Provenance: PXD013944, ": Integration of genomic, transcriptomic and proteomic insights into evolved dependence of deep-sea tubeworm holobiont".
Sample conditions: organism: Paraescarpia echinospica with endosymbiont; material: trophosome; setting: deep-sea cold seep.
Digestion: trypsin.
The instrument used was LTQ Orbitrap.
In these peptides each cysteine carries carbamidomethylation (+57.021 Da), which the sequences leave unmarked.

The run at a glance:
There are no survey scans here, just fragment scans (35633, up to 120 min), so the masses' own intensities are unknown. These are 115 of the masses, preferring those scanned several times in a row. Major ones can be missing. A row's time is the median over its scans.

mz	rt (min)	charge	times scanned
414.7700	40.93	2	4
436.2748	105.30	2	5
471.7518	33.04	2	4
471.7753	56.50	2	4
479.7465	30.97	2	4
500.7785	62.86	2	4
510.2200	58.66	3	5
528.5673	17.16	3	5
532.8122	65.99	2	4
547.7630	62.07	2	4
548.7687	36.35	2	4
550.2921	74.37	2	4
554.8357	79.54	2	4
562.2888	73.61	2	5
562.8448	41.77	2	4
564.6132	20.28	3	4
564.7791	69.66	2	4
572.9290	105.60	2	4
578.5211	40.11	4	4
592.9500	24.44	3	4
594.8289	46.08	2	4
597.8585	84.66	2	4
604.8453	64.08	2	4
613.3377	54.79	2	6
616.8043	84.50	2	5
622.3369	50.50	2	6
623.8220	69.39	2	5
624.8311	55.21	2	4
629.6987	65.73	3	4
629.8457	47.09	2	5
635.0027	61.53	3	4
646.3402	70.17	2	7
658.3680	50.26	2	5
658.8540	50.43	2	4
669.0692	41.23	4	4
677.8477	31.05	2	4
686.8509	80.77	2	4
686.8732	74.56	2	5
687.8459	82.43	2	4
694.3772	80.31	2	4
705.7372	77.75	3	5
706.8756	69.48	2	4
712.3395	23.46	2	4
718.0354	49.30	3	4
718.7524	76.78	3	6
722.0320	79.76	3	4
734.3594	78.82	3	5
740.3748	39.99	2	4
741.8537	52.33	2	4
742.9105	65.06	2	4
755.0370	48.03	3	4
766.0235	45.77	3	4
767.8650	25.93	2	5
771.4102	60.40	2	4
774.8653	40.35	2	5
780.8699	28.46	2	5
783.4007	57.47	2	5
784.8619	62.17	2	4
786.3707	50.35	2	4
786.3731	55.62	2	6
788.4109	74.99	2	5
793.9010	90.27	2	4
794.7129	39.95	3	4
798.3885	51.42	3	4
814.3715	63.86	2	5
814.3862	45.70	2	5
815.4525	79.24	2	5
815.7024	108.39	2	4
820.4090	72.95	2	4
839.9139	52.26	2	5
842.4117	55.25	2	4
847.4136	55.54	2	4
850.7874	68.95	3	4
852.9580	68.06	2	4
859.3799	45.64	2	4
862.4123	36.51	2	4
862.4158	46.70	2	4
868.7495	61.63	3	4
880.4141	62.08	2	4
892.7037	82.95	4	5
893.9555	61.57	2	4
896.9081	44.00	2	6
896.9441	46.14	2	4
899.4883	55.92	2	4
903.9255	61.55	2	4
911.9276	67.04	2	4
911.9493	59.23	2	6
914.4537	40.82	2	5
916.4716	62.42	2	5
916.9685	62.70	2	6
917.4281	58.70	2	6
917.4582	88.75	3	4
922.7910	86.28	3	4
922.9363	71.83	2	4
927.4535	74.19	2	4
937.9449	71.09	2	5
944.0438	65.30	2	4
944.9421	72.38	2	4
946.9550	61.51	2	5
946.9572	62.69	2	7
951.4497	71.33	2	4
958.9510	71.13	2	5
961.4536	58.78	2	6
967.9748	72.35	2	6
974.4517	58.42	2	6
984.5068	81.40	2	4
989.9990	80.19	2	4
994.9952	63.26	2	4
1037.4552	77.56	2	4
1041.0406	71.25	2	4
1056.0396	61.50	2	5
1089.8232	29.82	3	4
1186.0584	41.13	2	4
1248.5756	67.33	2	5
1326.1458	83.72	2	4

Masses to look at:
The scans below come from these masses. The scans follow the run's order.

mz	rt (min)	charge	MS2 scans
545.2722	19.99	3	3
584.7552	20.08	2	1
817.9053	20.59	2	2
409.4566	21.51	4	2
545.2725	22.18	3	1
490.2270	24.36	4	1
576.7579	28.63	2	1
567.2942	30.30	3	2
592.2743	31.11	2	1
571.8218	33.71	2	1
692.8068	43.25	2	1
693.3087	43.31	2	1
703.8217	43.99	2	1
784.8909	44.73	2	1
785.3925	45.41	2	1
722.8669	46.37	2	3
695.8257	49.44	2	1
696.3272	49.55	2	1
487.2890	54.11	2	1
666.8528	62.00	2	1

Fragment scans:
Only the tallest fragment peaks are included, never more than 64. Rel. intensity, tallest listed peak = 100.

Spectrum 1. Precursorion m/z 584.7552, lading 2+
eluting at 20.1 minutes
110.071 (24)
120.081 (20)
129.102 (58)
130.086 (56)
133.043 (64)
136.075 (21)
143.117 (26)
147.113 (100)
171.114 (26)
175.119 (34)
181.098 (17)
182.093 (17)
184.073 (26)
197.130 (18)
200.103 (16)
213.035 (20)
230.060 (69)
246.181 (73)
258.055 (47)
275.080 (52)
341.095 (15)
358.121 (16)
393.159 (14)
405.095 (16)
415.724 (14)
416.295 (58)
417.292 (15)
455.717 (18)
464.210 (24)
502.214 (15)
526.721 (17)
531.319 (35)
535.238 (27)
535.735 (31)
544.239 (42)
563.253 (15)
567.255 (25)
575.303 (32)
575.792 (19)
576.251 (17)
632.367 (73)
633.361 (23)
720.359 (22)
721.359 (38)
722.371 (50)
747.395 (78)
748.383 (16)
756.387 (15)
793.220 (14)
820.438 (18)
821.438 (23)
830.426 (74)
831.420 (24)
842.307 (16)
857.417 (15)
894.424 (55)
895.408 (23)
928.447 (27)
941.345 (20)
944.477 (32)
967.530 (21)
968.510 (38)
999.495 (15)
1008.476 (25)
Annotated peaks: y1-H2O = 129.102 | y1-NH3 = 130.086 | a1 = 133.043 | y1 = 147.113 | y2 = 246.181 | b2-NH3 = 258.055 | b2 = 275.080 | b3-CH4SO = 358.121 | b3-NH3 = 405.095 | y4 = 416.295 | y5 = 531.319 | parent-NH3++ = 576.251 | y6 = 632.367 | y7 = 747.395 | b7-NH3 = 793.220 | y8-CH4SO = 830.426 | y8 = 894.424 | y9-CH4SO = 944.477 | y9 = 1008.476
Proposed peptides:
1) CNM[Oxidation]DTDGLVK - 99%

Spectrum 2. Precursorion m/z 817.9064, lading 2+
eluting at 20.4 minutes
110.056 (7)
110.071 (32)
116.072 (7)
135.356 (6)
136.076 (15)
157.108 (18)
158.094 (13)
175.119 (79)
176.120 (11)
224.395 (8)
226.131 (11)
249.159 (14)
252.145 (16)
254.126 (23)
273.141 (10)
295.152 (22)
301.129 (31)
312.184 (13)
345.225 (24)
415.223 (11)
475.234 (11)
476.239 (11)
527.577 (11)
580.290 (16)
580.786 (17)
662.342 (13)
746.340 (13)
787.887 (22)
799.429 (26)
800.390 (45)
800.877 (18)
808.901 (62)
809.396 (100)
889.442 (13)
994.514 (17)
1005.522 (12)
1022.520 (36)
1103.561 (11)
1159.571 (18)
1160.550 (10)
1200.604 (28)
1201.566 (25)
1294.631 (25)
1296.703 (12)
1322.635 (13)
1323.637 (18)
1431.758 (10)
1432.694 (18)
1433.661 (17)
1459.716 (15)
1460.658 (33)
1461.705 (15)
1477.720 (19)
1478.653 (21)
Annotated peaks: imm(H) = 110.071 | imm(Y) = 136.076 | y1-H2O = 157.108 | y1-NH3 = 158.094 | y1 = 175.119 | y1 iso1 = 176.120 | b2-NH3 = 254.126 | y2-NH3 = 295.152 | y2 = 312.184 | y3 = 475.234 | b9++ = 580.290 | b9++ iso1 = 580.786 | parent-NH3++ = 808.901 | parent-NH3++ iso1 = 809.396 | a8 = 994.514 | b8 = 1022.520 | y8 = 1103.561 | b9 = 1159.571 | y9 = 1200.604 | b10 = 1322.635 | b10 iso1 = 1323.637 | b11 = 1459.716 | y11-NH3 = 1460.658 | y11 = 1477.720
Proposed peptides:
1) RNYPSQYLHYHR selected as M+1 - 99%

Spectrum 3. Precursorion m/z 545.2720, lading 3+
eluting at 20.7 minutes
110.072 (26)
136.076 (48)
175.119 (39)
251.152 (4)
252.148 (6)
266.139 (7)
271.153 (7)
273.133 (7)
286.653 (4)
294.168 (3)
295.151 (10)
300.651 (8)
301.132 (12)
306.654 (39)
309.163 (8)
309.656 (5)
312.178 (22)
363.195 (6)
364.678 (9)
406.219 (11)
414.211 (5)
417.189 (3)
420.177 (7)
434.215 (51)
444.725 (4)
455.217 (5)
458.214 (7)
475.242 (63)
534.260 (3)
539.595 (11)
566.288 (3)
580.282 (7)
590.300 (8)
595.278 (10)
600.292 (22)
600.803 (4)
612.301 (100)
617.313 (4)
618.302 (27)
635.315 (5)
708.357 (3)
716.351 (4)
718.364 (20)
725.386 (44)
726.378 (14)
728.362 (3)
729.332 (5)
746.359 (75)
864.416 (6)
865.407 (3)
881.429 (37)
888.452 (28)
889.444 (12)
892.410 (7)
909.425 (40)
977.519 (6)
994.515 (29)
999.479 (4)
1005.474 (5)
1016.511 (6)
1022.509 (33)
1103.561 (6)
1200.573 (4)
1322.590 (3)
Annotated peaks: imm(H) = 110.072 | imm(Y) = 136.076 | y1 = 175.119 | LH internal = 251.152 | b4++ = 266.139 | b2 = 271.153 | HY-CO internal = 273.133 | y2-H2O = 294.168 | y2-NH3 = 295.151 | b5-H2O++ = 300.651 | HY internal = 301.132 | y4++ = 306.654 | b5++ = 309.656 | y2 = 312.178 | y5++ = 363.195 | b6-H2O++ = 364.678 | a3 = 406.219 | b3-NH3 = 417.189 | b3 = 434.215 | y6++ = 444.725 | b7++ = 455.217 | y3-NH3 = 458.214 | y3 = 475.242 | parent-NH3+++ = 539.595 | b9++ = 580.282 | y4-NH3 = 595.278 | b5-H2O = 600.292 | y9++ = 600.803 | y4 = 612.301 | b5 = 618.302 | y5-NH3 = 708.357 | a6 = 718.364 | y5 = 725.386 | b6-NH3 = 729.332 | b6 = 746.359 | a7 = 881.429 | y6 = 888.452 | b7-NH3 = 892.410 | b7 = 909.425 | a8 = 994.515 | y7-NH3 = 999.479 | b8-NH3 = 1005.474 | y7 = 1016.511 | b8 = 1022.509
Proposed peptides:
1) RNYPSQYLHYHR - 99%

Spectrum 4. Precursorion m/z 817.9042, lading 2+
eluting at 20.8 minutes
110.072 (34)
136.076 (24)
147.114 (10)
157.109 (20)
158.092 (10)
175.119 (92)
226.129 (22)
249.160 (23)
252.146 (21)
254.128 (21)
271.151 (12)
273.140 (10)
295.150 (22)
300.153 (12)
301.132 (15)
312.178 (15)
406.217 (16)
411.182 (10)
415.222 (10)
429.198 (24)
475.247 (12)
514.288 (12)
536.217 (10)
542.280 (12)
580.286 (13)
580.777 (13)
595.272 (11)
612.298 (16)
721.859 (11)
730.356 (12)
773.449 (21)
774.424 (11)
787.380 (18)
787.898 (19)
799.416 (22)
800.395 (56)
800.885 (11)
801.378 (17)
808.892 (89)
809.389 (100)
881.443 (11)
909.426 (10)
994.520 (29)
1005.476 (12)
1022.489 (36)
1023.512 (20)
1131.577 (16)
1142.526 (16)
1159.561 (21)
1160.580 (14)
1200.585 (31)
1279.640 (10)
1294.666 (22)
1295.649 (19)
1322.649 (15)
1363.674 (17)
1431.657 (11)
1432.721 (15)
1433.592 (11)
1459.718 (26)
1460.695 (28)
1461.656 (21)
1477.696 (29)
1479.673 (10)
Annotated peaks: imm(H) = 110.072 | imm(Y) = 136.076 | y1-H2O = 157.109 | y1-NH3 = 158.092 | y1 = 175.119 | b2-NH3 = 254.128 | b2 = 271.151 | y2-NH3 = 295.150 | HY internal = 301.132 | y2 = 312.178 | a3 = 406.217 | y3 = 475.247 | b9++ = 580.286 | y4-NH3 = 595.272 | y4 = 612.298 | b11++ = 730.356 | parent-NH3++ = 808.892 | parent-NH3++ iso1 = 809.389 | b7 = 909.426 | b8-NH3 = 1005.476 | b8 = 1022.489 | a9 = 1131.577 | b9-NH3 = 1142.526 | b9 = 1159.561 | y9 = 1200.585 | b10 = 1322.649 | y10 = 1363.674 | y11-NH3 = 1460.695 | y11 = 1477.696
Proposed peptides:
1) RNYPSQYLHYHR selected as M+1 - 99%

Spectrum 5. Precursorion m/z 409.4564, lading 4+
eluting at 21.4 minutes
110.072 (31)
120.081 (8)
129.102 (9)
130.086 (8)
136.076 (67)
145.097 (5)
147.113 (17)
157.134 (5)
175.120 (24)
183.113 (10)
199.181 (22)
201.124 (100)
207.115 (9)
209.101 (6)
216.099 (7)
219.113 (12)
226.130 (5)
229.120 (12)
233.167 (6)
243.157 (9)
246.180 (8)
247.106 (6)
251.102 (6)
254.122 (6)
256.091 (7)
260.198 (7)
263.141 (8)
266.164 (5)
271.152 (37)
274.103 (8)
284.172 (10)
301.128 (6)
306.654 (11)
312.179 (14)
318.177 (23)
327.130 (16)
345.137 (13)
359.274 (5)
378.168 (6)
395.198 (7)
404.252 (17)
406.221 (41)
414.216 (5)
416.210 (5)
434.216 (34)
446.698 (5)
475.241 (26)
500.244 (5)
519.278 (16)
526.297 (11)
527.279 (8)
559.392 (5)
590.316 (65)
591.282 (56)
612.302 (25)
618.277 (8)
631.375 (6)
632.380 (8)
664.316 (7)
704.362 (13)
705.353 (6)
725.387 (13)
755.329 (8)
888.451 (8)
Annotated peaks: imm(H) = 110.072 | imm(Y) = 136.076 | y1 = 175.120 | b3-NH3++ = 209.101 | a2 = 243.157 | b2-NH3 = 254.122 | b2 = 271.152 | y4++ = 306.654 | y2 = 312.179 | a3 = 406.221 | YLH internal = 414.216 | b3-H2O = 416.210 | b3 = 434.216 | b7-NH3++ = 446.698 | y3 = 475.241 | y7-NH3++ = 500.244 | y4 = 612.302 | y5 = 725.387 | y6 = 888.451
Proposed peptides:
1) RNYPSQYLHYHR selected as M+1 - 99%

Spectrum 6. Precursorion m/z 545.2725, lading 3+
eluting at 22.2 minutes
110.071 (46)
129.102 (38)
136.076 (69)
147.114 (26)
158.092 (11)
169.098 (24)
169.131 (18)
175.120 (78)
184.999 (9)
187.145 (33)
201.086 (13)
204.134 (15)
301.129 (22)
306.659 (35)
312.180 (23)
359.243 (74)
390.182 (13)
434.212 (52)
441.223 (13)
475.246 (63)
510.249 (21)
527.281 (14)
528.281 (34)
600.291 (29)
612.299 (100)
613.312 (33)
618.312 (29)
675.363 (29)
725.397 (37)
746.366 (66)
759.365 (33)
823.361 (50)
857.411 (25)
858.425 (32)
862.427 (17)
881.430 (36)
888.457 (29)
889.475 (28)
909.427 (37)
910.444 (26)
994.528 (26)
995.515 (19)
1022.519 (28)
Same precursor as scan 3, but 2 min later. The peaks in common include that scan's b8, y1, y2, y3, y4, y4++, y5 and y6.
Annotated peaks: imm(H) = 110.071 | imm(Y) = 136.076 | y1-NH3 = 158.092 | y1 = 175.120 | y4++ = 306.659 | y2 = 312.180 | b3 = 434.212 | y3 = 475.246 | b5-H2O = 600.291 | y4 = 612.299 | b5 = 618.312 | y5 = 725.397 | b6 = 746.366 | a7 = 881.430 | y6 = 888.457 | b7 = 909.427 | b8 = 1022.519
Proposed peptides:
1) RNYPSQYLHYHR - 99%

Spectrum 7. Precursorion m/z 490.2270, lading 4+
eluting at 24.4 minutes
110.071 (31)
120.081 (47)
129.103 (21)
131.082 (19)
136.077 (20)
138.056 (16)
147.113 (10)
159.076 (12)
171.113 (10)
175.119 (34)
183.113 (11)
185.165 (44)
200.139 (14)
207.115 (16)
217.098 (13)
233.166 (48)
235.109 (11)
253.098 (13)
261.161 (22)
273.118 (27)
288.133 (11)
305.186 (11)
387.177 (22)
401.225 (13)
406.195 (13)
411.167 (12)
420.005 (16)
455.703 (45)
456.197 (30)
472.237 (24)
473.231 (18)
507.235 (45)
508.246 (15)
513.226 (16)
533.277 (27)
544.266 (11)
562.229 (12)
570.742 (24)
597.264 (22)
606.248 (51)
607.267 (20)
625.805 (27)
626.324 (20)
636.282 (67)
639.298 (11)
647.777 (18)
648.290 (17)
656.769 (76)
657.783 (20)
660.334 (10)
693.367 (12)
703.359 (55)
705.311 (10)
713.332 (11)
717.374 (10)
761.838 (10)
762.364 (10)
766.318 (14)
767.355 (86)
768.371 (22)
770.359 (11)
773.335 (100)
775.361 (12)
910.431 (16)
Annotated peaks: none
Proposed peptides: unknown

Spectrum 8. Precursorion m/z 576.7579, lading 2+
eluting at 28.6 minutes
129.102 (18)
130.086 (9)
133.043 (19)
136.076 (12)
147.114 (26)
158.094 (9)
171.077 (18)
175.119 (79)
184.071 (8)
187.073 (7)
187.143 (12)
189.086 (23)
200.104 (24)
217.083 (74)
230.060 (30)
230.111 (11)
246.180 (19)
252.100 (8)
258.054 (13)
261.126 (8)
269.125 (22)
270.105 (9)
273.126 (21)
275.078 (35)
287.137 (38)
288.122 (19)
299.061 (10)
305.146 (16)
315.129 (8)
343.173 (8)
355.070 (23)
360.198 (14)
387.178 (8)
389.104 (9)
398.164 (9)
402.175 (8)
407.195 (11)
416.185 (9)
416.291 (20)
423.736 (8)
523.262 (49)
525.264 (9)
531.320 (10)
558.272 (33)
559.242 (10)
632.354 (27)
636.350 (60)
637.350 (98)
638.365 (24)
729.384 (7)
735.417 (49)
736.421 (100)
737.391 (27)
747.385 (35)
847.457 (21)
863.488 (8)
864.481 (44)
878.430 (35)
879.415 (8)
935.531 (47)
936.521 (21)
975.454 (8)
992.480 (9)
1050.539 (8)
Against scan 1, the neutral mass is about 15.99 Da lighter. Recurring here: that scan's b2, y1, y2, y4, y5, y6 and y7. Moved by the same mass: scan 1's y8 to 878.430, y9 to 992.480.
Annotated peaks: y1-H2O = 129.102 | y1-NH3 = 130.086 | a1 = 133.043 | y1 = 147.114 | y2 = 246.180 | b2-NH3 = 258.054 | b2 = 275.078 | y4 = 416.291 | y5 = 531.320 | y6 = 632.354 | y7-H2O = 729.384 | y7 = 747.385 | y8 = 878.430 | y9-NH3 = 975.454 | y9 = 992.480
Proposed peptides:
1) CNMDTDGLVK - 99%
Probable second peptide in the scan: TDAQVLYNAR/2 at m/z 575.80, with y1 = 175.119 | b2 = 217.083 | b3 = 288.122 | y3 = 360.198 | y4 = 523.262 | y5 = 636.350 | y6 = 735.417

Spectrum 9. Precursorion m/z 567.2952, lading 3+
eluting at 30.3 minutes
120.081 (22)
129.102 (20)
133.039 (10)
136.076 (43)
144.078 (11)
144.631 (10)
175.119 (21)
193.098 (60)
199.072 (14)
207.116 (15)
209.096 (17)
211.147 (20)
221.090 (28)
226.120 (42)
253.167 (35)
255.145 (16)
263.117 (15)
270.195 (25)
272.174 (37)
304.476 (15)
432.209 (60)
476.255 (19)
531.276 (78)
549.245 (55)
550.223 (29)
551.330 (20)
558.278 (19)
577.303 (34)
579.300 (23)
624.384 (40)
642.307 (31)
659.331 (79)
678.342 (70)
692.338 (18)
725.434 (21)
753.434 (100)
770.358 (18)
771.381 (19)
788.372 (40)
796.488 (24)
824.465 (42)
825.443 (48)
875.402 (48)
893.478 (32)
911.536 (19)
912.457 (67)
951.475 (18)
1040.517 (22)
Annotated peaks: y1 = 175.119 | b2-NH3 = 253.167 | y2-NH3 = 255.145 | b2 = 270.195 | y2 = 272.174 | y3 = 432.209 | y4 = 531.276 | b6 = 624.384 | y5-NH3 = 642.307 | y5 = 659.331 | a7 = 725.434 | b7 = 753.434 | y6-H2O = 770.358 | y6 = 788.372 | b8 = 824.465 | y7 = 875.402 | b9-H2O = 893.478 | b10 = 1040.517
Proposed peptides:
1) LRPSLGEASEQVCPR selected as M+1 - 99%

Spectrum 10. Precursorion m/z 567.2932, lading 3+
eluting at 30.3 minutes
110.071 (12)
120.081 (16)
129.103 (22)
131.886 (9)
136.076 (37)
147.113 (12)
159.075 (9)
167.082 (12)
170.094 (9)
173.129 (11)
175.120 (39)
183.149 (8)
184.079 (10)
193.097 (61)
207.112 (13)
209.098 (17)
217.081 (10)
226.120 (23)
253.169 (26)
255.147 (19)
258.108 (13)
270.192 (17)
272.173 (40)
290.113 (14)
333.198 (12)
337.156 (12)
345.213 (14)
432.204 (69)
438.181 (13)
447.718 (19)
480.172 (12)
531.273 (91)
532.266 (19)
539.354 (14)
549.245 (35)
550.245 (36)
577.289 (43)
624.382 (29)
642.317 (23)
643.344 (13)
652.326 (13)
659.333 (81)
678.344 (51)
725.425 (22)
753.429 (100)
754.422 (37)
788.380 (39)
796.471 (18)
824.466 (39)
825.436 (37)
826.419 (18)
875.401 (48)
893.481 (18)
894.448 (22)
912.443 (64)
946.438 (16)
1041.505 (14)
Annotated peaks: AS internal = 159.075 | y1 = 175.120 | SE internal = 217.081 | b2-NH3 = 253.169 | y2-NH3 = 255.147 | EQ internal = 258.108 | b2 = 270.192 | y2 = 272.173 | y3 = 432.204 | y4 = 531.273 | b6 = 624.382 | y5 = 659.333 | b7 = 753.429 | y6 = 788.380 | a8 = 796.471 | b8 = 824.466 | y7 = 875.401 | b9-H2O = 893.481 | y8 = 946.438
Proposed peptides:
1) LRPSLGEASEQVCPR selected as M+1 - 99%

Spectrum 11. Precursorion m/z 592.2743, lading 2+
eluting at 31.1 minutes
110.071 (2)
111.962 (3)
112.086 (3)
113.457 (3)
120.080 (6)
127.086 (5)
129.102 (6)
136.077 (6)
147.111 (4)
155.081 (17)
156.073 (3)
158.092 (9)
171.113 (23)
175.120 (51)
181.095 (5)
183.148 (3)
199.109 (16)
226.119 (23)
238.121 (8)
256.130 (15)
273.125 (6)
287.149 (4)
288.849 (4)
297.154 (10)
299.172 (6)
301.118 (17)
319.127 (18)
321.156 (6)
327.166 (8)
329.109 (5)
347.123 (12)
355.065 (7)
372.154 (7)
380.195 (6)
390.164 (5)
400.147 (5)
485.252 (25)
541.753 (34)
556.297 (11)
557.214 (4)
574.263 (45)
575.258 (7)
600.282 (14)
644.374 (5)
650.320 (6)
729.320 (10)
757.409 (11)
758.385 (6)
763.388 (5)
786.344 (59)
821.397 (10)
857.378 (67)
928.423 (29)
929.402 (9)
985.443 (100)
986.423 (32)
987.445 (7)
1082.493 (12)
Annotated peaks: imm(R-NH3) = 112.086 | imm(F) = 120.080 | PG-CO internal = 127.086 | imm(Y) = 136.077 | PG internal = 155.081 | y1-NH3 = 158.092 | a2 = 171.113 | y1 = 175.120 | b2-H2O = 181.095 | b2 = 199.109 | PGA internal = 226.119 | b3-H2O = 238.121 | b3 = 256.130 | PGAA internal = 297.154 | a4 = 299.172 | y2-NH3 = 321.156 | b4 = 327.166 | b5-H2O = 380.195 | y3 = 485.252 | y10++ = 541.753 | y4 = 600.282 | y5 = 729.320 | y6 = 786.344 | y7 = 857.378 | y8 = 928.423 | y9 = 985.443 | y10 = 1082.493
Proposed peptides:
1) TPGAAGEDFYR - 99%

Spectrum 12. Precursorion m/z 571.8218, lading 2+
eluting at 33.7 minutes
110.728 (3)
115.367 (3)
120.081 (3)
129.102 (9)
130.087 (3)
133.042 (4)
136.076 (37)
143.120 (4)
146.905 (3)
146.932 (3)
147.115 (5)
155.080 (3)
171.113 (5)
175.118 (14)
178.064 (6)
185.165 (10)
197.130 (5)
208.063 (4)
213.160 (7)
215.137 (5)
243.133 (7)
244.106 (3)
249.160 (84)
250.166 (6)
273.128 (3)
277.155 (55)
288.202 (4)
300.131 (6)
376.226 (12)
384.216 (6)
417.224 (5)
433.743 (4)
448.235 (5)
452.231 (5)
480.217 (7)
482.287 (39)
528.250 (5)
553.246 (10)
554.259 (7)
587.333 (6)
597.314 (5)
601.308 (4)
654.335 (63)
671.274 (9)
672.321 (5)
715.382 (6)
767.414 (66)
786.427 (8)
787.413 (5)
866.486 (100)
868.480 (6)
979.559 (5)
Annotated peaks: imm(Y) = 136.076 | LG internal = 171.113 | y1 = 175.118 | IV-CO internal = 185.165 | IV internal = 213.160 | a2 = 249.160 | b2 = 277.155 | y2 = 288.202 | b3 = 376.226 | y7++ = 384.216 | y8++ = 433.743 | y4 = 482.287 | y5 = 597.314 | y6 = 654.335 | y7 = 767.414 | y8 = 866.486 | y9 = 979.559
Proposed peptides:
1) YIVLGDGHIR - 99%

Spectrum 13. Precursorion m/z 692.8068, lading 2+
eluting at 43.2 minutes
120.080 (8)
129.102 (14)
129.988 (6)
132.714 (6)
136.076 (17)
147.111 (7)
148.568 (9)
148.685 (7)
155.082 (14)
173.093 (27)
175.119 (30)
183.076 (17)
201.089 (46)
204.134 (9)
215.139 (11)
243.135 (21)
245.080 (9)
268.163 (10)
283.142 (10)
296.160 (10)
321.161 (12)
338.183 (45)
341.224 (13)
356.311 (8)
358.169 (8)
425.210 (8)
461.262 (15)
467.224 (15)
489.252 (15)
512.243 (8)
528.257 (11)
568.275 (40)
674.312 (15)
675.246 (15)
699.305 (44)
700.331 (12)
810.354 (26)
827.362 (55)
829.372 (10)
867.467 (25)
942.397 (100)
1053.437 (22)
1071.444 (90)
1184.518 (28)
Annotated peaks: imm(Y) = 136.076 | a2 = 173.093 | y1 = 175.119 | b2-H2O = 183.076 | b2 = 201.089 | IE-CO internal = 215.139 | IE internal = 243.135 | b3-H2O = 296.160 | y2-NH3 = 321.161 | y2 = 338.183 | b4-H2O = 425.210 | y3 = 467.224 | y4 = 568.275 | y5 = 699.305 | y6-NH3 = 810.354 | y6 = 827.362 | y7 = 942.397 | y8-H2O = 1053.437 | y8 = 1071.444 | y9 = 1184.518
Proposed peptides:
1) EAIEDQMTEYR - 99%

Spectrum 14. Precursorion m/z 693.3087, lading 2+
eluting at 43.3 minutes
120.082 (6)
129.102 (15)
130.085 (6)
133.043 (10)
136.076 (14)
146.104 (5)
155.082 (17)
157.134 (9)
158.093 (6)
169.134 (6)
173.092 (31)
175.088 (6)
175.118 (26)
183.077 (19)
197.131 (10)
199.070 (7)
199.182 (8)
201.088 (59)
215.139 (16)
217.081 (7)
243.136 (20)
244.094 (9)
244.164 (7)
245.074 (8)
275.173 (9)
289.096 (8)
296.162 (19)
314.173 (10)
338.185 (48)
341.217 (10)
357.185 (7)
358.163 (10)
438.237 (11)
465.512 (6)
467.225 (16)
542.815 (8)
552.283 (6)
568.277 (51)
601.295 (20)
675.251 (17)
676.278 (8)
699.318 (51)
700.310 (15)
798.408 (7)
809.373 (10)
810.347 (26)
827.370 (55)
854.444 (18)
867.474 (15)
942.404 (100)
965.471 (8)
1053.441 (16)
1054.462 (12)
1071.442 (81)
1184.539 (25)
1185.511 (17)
Annotated peaks: imm(Y) = 136.076 | y1-NH3 = 158.093 | a2 = 173.092 | y1 = 175.118 | b2-H2O = 183.077 | b2 = 201.088 | IE-CO internal = 215.139 | IE internal = 243.136 | DQ internal = 244.094 | b3-H2O = 296.162 | b3 = 314.173 | y2 = 338.185 | IED internal = 358.163 | y3 = 467.225 | y4 = 568.277 | y5 = 699.318 | y6-H2O = 809.373 | y6-NH3 = 810.347 | y6 = 827.370 | y7 = 942.404 | y8-H2O = 1053.441 | y8 = 1071.442 | y9 = 1184.539
Proposed peptides:
1) EAIEDQMTEYR selected as M+1 - 99%

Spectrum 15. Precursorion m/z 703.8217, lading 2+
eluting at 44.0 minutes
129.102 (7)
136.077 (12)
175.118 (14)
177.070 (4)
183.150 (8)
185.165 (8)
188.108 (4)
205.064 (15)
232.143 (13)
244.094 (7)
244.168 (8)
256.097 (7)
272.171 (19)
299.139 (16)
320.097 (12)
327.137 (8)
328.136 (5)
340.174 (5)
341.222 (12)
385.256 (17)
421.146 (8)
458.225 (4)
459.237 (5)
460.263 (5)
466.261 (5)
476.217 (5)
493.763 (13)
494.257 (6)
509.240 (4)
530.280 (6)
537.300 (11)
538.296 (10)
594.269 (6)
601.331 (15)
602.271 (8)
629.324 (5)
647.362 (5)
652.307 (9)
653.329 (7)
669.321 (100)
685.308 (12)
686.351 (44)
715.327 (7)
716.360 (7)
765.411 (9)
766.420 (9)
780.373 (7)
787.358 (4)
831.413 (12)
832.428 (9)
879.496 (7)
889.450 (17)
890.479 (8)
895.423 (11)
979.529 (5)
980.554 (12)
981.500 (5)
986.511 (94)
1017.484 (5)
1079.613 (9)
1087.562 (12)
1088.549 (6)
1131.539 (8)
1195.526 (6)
Annotated peaks: y1 = 175.118 | a2 = 177.070 | b2 = 205.064 | y2 = 272.171 | b3 = 320.097 | y3 = 385.256 | b4 = 421.146 | y9++ = 493.763 | y5 = 647.362 | y7 = 832.428 | y8 = 889.450 | y9 = 986.511 | y10 = 1087.562
Proposed peptides:
1) M[Oxidation]GDTPGGQFDIPR - 99%

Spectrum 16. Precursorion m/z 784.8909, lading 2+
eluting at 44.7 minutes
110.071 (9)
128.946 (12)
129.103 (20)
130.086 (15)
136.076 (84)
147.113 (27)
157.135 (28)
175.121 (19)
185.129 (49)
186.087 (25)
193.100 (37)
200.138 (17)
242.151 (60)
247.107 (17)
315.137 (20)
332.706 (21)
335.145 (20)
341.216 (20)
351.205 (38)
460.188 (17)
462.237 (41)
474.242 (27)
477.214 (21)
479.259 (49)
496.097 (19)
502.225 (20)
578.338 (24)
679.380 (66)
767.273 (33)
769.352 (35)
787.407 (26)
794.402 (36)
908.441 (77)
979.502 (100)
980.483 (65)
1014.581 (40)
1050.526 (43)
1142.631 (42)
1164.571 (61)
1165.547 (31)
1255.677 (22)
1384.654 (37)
Annotated peaks: y1-H2O = 129.103 | y1-NH3 = 130.086 | imm(Y) = 136.076 | y1 = 147.113 | a2 = 157.135 | b2 = 185.129 | NA internal = 186.087 | b3 = 242.151 | y3 = 351.205 | y4-NH3 = 462.237 | y4 = 479.259 | b5-NH3 = 502.225 | y5 = 578.338 | y6 = 679.380 | y7 = 794.402 | y8 = 908.441 | y9 = 979.502 | y10 = 1050.526 | y11 = 1164.571 | y13 = 1384.654
Proposed peptides:
1) IAGYNAANDTVQGFK - 99%

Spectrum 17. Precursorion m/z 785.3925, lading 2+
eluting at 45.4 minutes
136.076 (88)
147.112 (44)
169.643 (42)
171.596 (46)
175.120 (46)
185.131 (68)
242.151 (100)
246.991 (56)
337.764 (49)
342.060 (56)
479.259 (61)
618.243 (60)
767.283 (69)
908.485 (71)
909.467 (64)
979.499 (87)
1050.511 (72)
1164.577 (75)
Annotated peaks: imm(Y) = 136.076 | y1 = 147.112 | b2 = 185.131 | b3 = 242.151 | y4 = 479.259 | y9 = 979.499 | y10 = 1050.511 | y11 = 1164.577
Proposed peptides:
1) IAGYNAANDTVQGFK selected as M+1 - 99%

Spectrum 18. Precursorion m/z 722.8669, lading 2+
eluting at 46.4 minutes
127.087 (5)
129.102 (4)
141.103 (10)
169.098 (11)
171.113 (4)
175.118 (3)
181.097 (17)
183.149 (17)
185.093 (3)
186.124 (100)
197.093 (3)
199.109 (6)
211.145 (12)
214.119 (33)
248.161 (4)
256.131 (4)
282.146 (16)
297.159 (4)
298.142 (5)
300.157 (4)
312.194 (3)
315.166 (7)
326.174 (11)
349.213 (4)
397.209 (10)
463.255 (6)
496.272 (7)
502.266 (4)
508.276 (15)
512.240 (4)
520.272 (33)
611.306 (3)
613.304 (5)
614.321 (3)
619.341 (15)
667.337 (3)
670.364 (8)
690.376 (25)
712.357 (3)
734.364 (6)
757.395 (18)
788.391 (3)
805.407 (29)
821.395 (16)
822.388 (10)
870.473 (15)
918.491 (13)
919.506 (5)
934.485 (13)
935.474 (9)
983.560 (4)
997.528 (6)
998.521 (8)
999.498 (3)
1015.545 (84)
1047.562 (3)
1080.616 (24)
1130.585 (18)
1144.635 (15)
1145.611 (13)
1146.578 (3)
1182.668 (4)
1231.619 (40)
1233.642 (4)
Annotated peaks: y1-H2O = 129.102 | AV internal = 171.113 | PL-CO internal = 183.149 | a2 = 186.124 | b2-NH3 = 197.093 | PL internal = 211.145 | b2 = 214.119 | y2 = 248.161 | b3-H2O = 297.159 | b3-NH3 = 298.142 | LDA internal = 300.157 | b3 = 315.166 | DPL internal = 326.174 | y3 = 349.213 | PLDA internal = 397.209 | y4 = 463.255 | y5-H2O = 502.266 | y10++ = 508.276 | y5 = 520.272 | y6 = 619.341 | y7 = 690.376 | y8 = 805.407 | y9 = 918.491 | y10-H2O = 997.528 | y10-NH3 = 998.521 | y10 = 1015.545 | y12 = 1231.619
Proposed peptides:
1) NVTDPLDAVGNTTK - 99%

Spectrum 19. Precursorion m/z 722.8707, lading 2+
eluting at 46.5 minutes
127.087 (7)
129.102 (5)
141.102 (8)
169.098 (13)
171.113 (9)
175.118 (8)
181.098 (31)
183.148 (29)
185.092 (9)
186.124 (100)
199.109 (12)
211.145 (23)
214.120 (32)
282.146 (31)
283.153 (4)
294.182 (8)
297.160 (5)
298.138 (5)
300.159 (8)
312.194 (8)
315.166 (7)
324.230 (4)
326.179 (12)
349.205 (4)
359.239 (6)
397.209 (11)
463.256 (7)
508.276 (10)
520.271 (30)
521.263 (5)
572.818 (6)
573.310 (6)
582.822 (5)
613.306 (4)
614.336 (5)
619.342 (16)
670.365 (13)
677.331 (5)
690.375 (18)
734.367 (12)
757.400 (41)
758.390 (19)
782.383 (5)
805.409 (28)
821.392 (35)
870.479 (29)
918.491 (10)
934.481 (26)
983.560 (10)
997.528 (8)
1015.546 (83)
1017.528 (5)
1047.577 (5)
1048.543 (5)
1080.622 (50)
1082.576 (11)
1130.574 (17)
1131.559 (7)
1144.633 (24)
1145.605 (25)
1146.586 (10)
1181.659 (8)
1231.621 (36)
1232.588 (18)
The same precursor as scan 18 and at about the same time. The peaks in common include that scan's y5, y6, y7, y8, y9, y10, y10++ and y12.
Annotated peaks: y1-H2O = 129.102 | a2 = 186.124 | b2 = 214.120 | b3-H2O = 297.160 | b3-NH3 = 298.138 | LDA internal = 300.159 | b3 = 315.166 | y3 = 349.205 | PLDA internal = 397.209 | y4 = 463.256 | y10++ = 508.276 | y5 = 520.271 | y6 = 619.342 | y7 = 690.375 | y8 = 805.409 | y9 = 918.491 | y10-H2O = 997.528 | y10 = 1015.546 | y11 = 1130.574 | y12 = 1231.621
Proposed peptides:
1) NVTDPLDAVGNTTK - 99%

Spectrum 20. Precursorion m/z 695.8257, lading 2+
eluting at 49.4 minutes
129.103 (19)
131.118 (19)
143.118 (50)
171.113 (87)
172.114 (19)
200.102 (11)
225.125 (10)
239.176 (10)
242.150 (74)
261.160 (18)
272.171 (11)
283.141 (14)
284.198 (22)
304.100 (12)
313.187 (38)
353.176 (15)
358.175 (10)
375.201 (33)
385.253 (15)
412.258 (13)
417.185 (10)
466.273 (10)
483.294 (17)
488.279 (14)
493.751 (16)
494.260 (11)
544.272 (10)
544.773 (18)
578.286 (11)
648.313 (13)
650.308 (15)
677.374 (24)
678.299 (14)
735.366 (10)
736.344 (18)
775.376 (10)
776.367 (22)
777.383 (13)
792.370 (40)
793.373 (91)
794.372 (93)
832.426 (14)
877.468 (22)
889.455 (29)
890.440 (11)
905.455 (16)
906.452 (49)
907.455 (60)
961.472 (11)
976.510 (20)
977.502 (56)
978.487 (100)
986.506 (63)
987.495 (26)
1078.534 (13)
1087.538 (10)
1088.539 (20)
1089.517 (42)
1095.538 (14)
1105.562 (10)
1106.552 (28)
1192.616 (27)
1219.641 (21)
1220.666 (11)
Against scan 15, this peptide measures about 15.99 Da lighter. Shared peaks include scan 15's y2, y3, y7, y8, y9, y9++ and y10. Shifted by that mass: that scan's b3 to 304.100.
Annotated peaks: y2 = 272.171 | b3 = 304.100 | y3 = 385.253 | y9++ = 493.751 | y10++ = 544.272 | y7 = 832.426 | y8 = 889.455 | y9 = 986.506 | y10 = 1087.538
Proposed peptides:
1) MGDTPGGQFDIPR - 90%

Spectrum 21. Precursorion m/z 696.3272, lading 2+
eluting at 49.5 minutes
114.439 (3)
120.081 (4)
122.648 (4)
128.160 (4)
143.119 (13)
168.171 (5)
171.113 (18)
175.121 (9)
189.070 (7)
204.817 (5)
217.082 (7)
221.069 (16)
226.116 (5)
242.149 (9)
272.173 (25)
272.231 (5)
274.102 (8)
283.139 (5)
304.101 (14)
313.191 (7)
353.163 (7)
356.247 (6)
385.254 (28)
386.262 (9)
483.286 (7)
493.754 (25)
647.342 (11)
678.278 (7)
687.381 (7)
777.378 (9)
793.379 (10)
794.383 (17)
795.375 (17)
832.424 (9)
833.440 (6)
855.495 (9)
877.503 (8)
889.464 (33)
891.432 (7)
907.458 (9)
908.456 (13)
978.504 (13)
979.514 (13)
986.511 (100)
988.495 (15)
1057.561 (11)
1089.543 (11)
Annotated peaks: imm(F) = 120.081 | y1 = 175.121 | b2 = 189.070 | DT internal = 217.082 | y2 = 272.173 | GDT internal = 274.102 | b3 = 304.101 | y3 = 385.254 | y9++ = 493.754 | y5 = 647.342 | y7 = 832.424 | y8 = 889.464 | y9 = 986.511
Proposed peptides:
1) MGDTPGGQFDIPR selected as M+1 - 99%

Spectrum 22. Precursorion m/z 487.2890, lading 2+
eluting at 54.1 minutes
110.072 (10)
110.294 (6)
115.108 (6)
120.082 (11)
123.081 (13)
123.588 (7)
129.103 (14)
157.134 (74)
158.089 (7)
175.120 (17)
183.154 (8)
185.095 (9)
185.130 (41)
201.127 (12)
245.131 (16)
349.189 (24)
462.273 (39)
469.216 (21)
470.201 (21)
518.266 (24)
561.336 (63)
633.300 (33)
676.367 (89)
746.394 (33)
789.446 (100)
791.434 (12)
Annotated peaks: a2 = 157.134 | y1-NH3 = 158.089 | y1 = 175.120 | b2 = 185.130 | y2-NH3 = 245.131 | y3 = 349.189 | y4 = 462.273 | y5 = 561.336 | y6 = 676.367 | y7 = 789.446
Proposed peptides:
1) AIIDVLSSR - 99%

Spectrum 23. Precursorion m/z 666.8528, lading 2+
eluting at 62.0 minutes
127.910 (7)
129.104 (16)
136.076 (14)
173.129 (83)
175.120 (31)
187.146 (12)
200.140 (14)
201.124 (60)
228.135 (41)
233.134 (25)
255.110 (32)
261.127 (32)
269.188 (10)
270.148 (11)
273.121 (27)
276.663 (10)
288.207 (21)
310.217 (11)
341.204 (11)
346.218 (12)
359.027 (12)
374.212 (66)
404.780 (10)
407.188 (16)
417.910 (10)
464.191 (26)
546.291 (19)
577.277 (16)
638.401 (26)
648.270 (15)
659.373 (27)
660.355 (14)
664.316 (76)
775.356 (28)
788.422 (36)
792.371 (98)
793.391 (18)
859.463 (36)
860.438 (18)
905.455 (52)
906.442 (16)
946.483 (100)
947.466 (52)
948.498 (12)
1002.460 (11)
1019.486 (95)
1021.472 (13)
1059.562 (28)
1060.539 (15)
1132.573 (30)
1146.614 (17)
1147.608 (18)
Annotated peaks: y1 = 175.120 | b3-H2O = 255.110 | b3 = 273.121 | y2 = 288.207 | y4 = 546.291 | y5 = 659.373 | y6 = 788.422 | y7 = 859.463 | y8 = 946.483 | y9 = 1059.562 | y10 = 1146.614 | y10 iso1 = 1147.608
Proposed peptides:
1) ANSLSAEIEELR selected as M+1 - 90%

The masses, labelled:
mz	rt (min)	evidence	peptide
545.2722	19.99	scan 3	RNYPSQYLHYHR
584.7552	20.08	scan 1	CNM[Oxidation]DTDGLVK
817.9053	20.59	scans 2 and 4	RNYPSQYLHYHR selected as M+1
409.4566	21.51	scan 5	RNYPSQYLHYHR selected as M+1
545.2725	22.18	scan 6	RNYPSQYLHYHR
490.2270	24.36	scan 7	unassigned
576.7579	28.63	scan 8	CNMDTDGLVK
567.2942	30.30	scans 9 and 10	LRPSLGEASEQVCPR selected as M+1
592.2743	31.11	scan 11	TPGAAGEDFYR
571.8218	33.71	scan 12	YIVLGDGHIR
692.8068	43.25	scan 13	EAIEDQMTEYR
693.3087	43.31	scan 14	EAIEDQMTEYR selected as M+1
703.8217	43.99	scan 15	M[Oxidation]GDTPGGQFDIPR
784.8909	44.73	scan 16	IAGYNAANDTVQGFK
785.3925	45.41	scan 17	IAGYNAANDTVQGFK selected as M+1
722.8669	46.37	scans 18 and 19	NVTDPLDAVGNTTK
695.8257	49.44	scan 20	MGDTPGGQFDIPR
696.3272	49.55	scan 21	MGDTPGGQFDIPR selected as M+1
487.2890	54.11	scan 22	AIIDVLSSR
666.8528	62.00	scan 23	ANSLSAEIEELR selected as M+1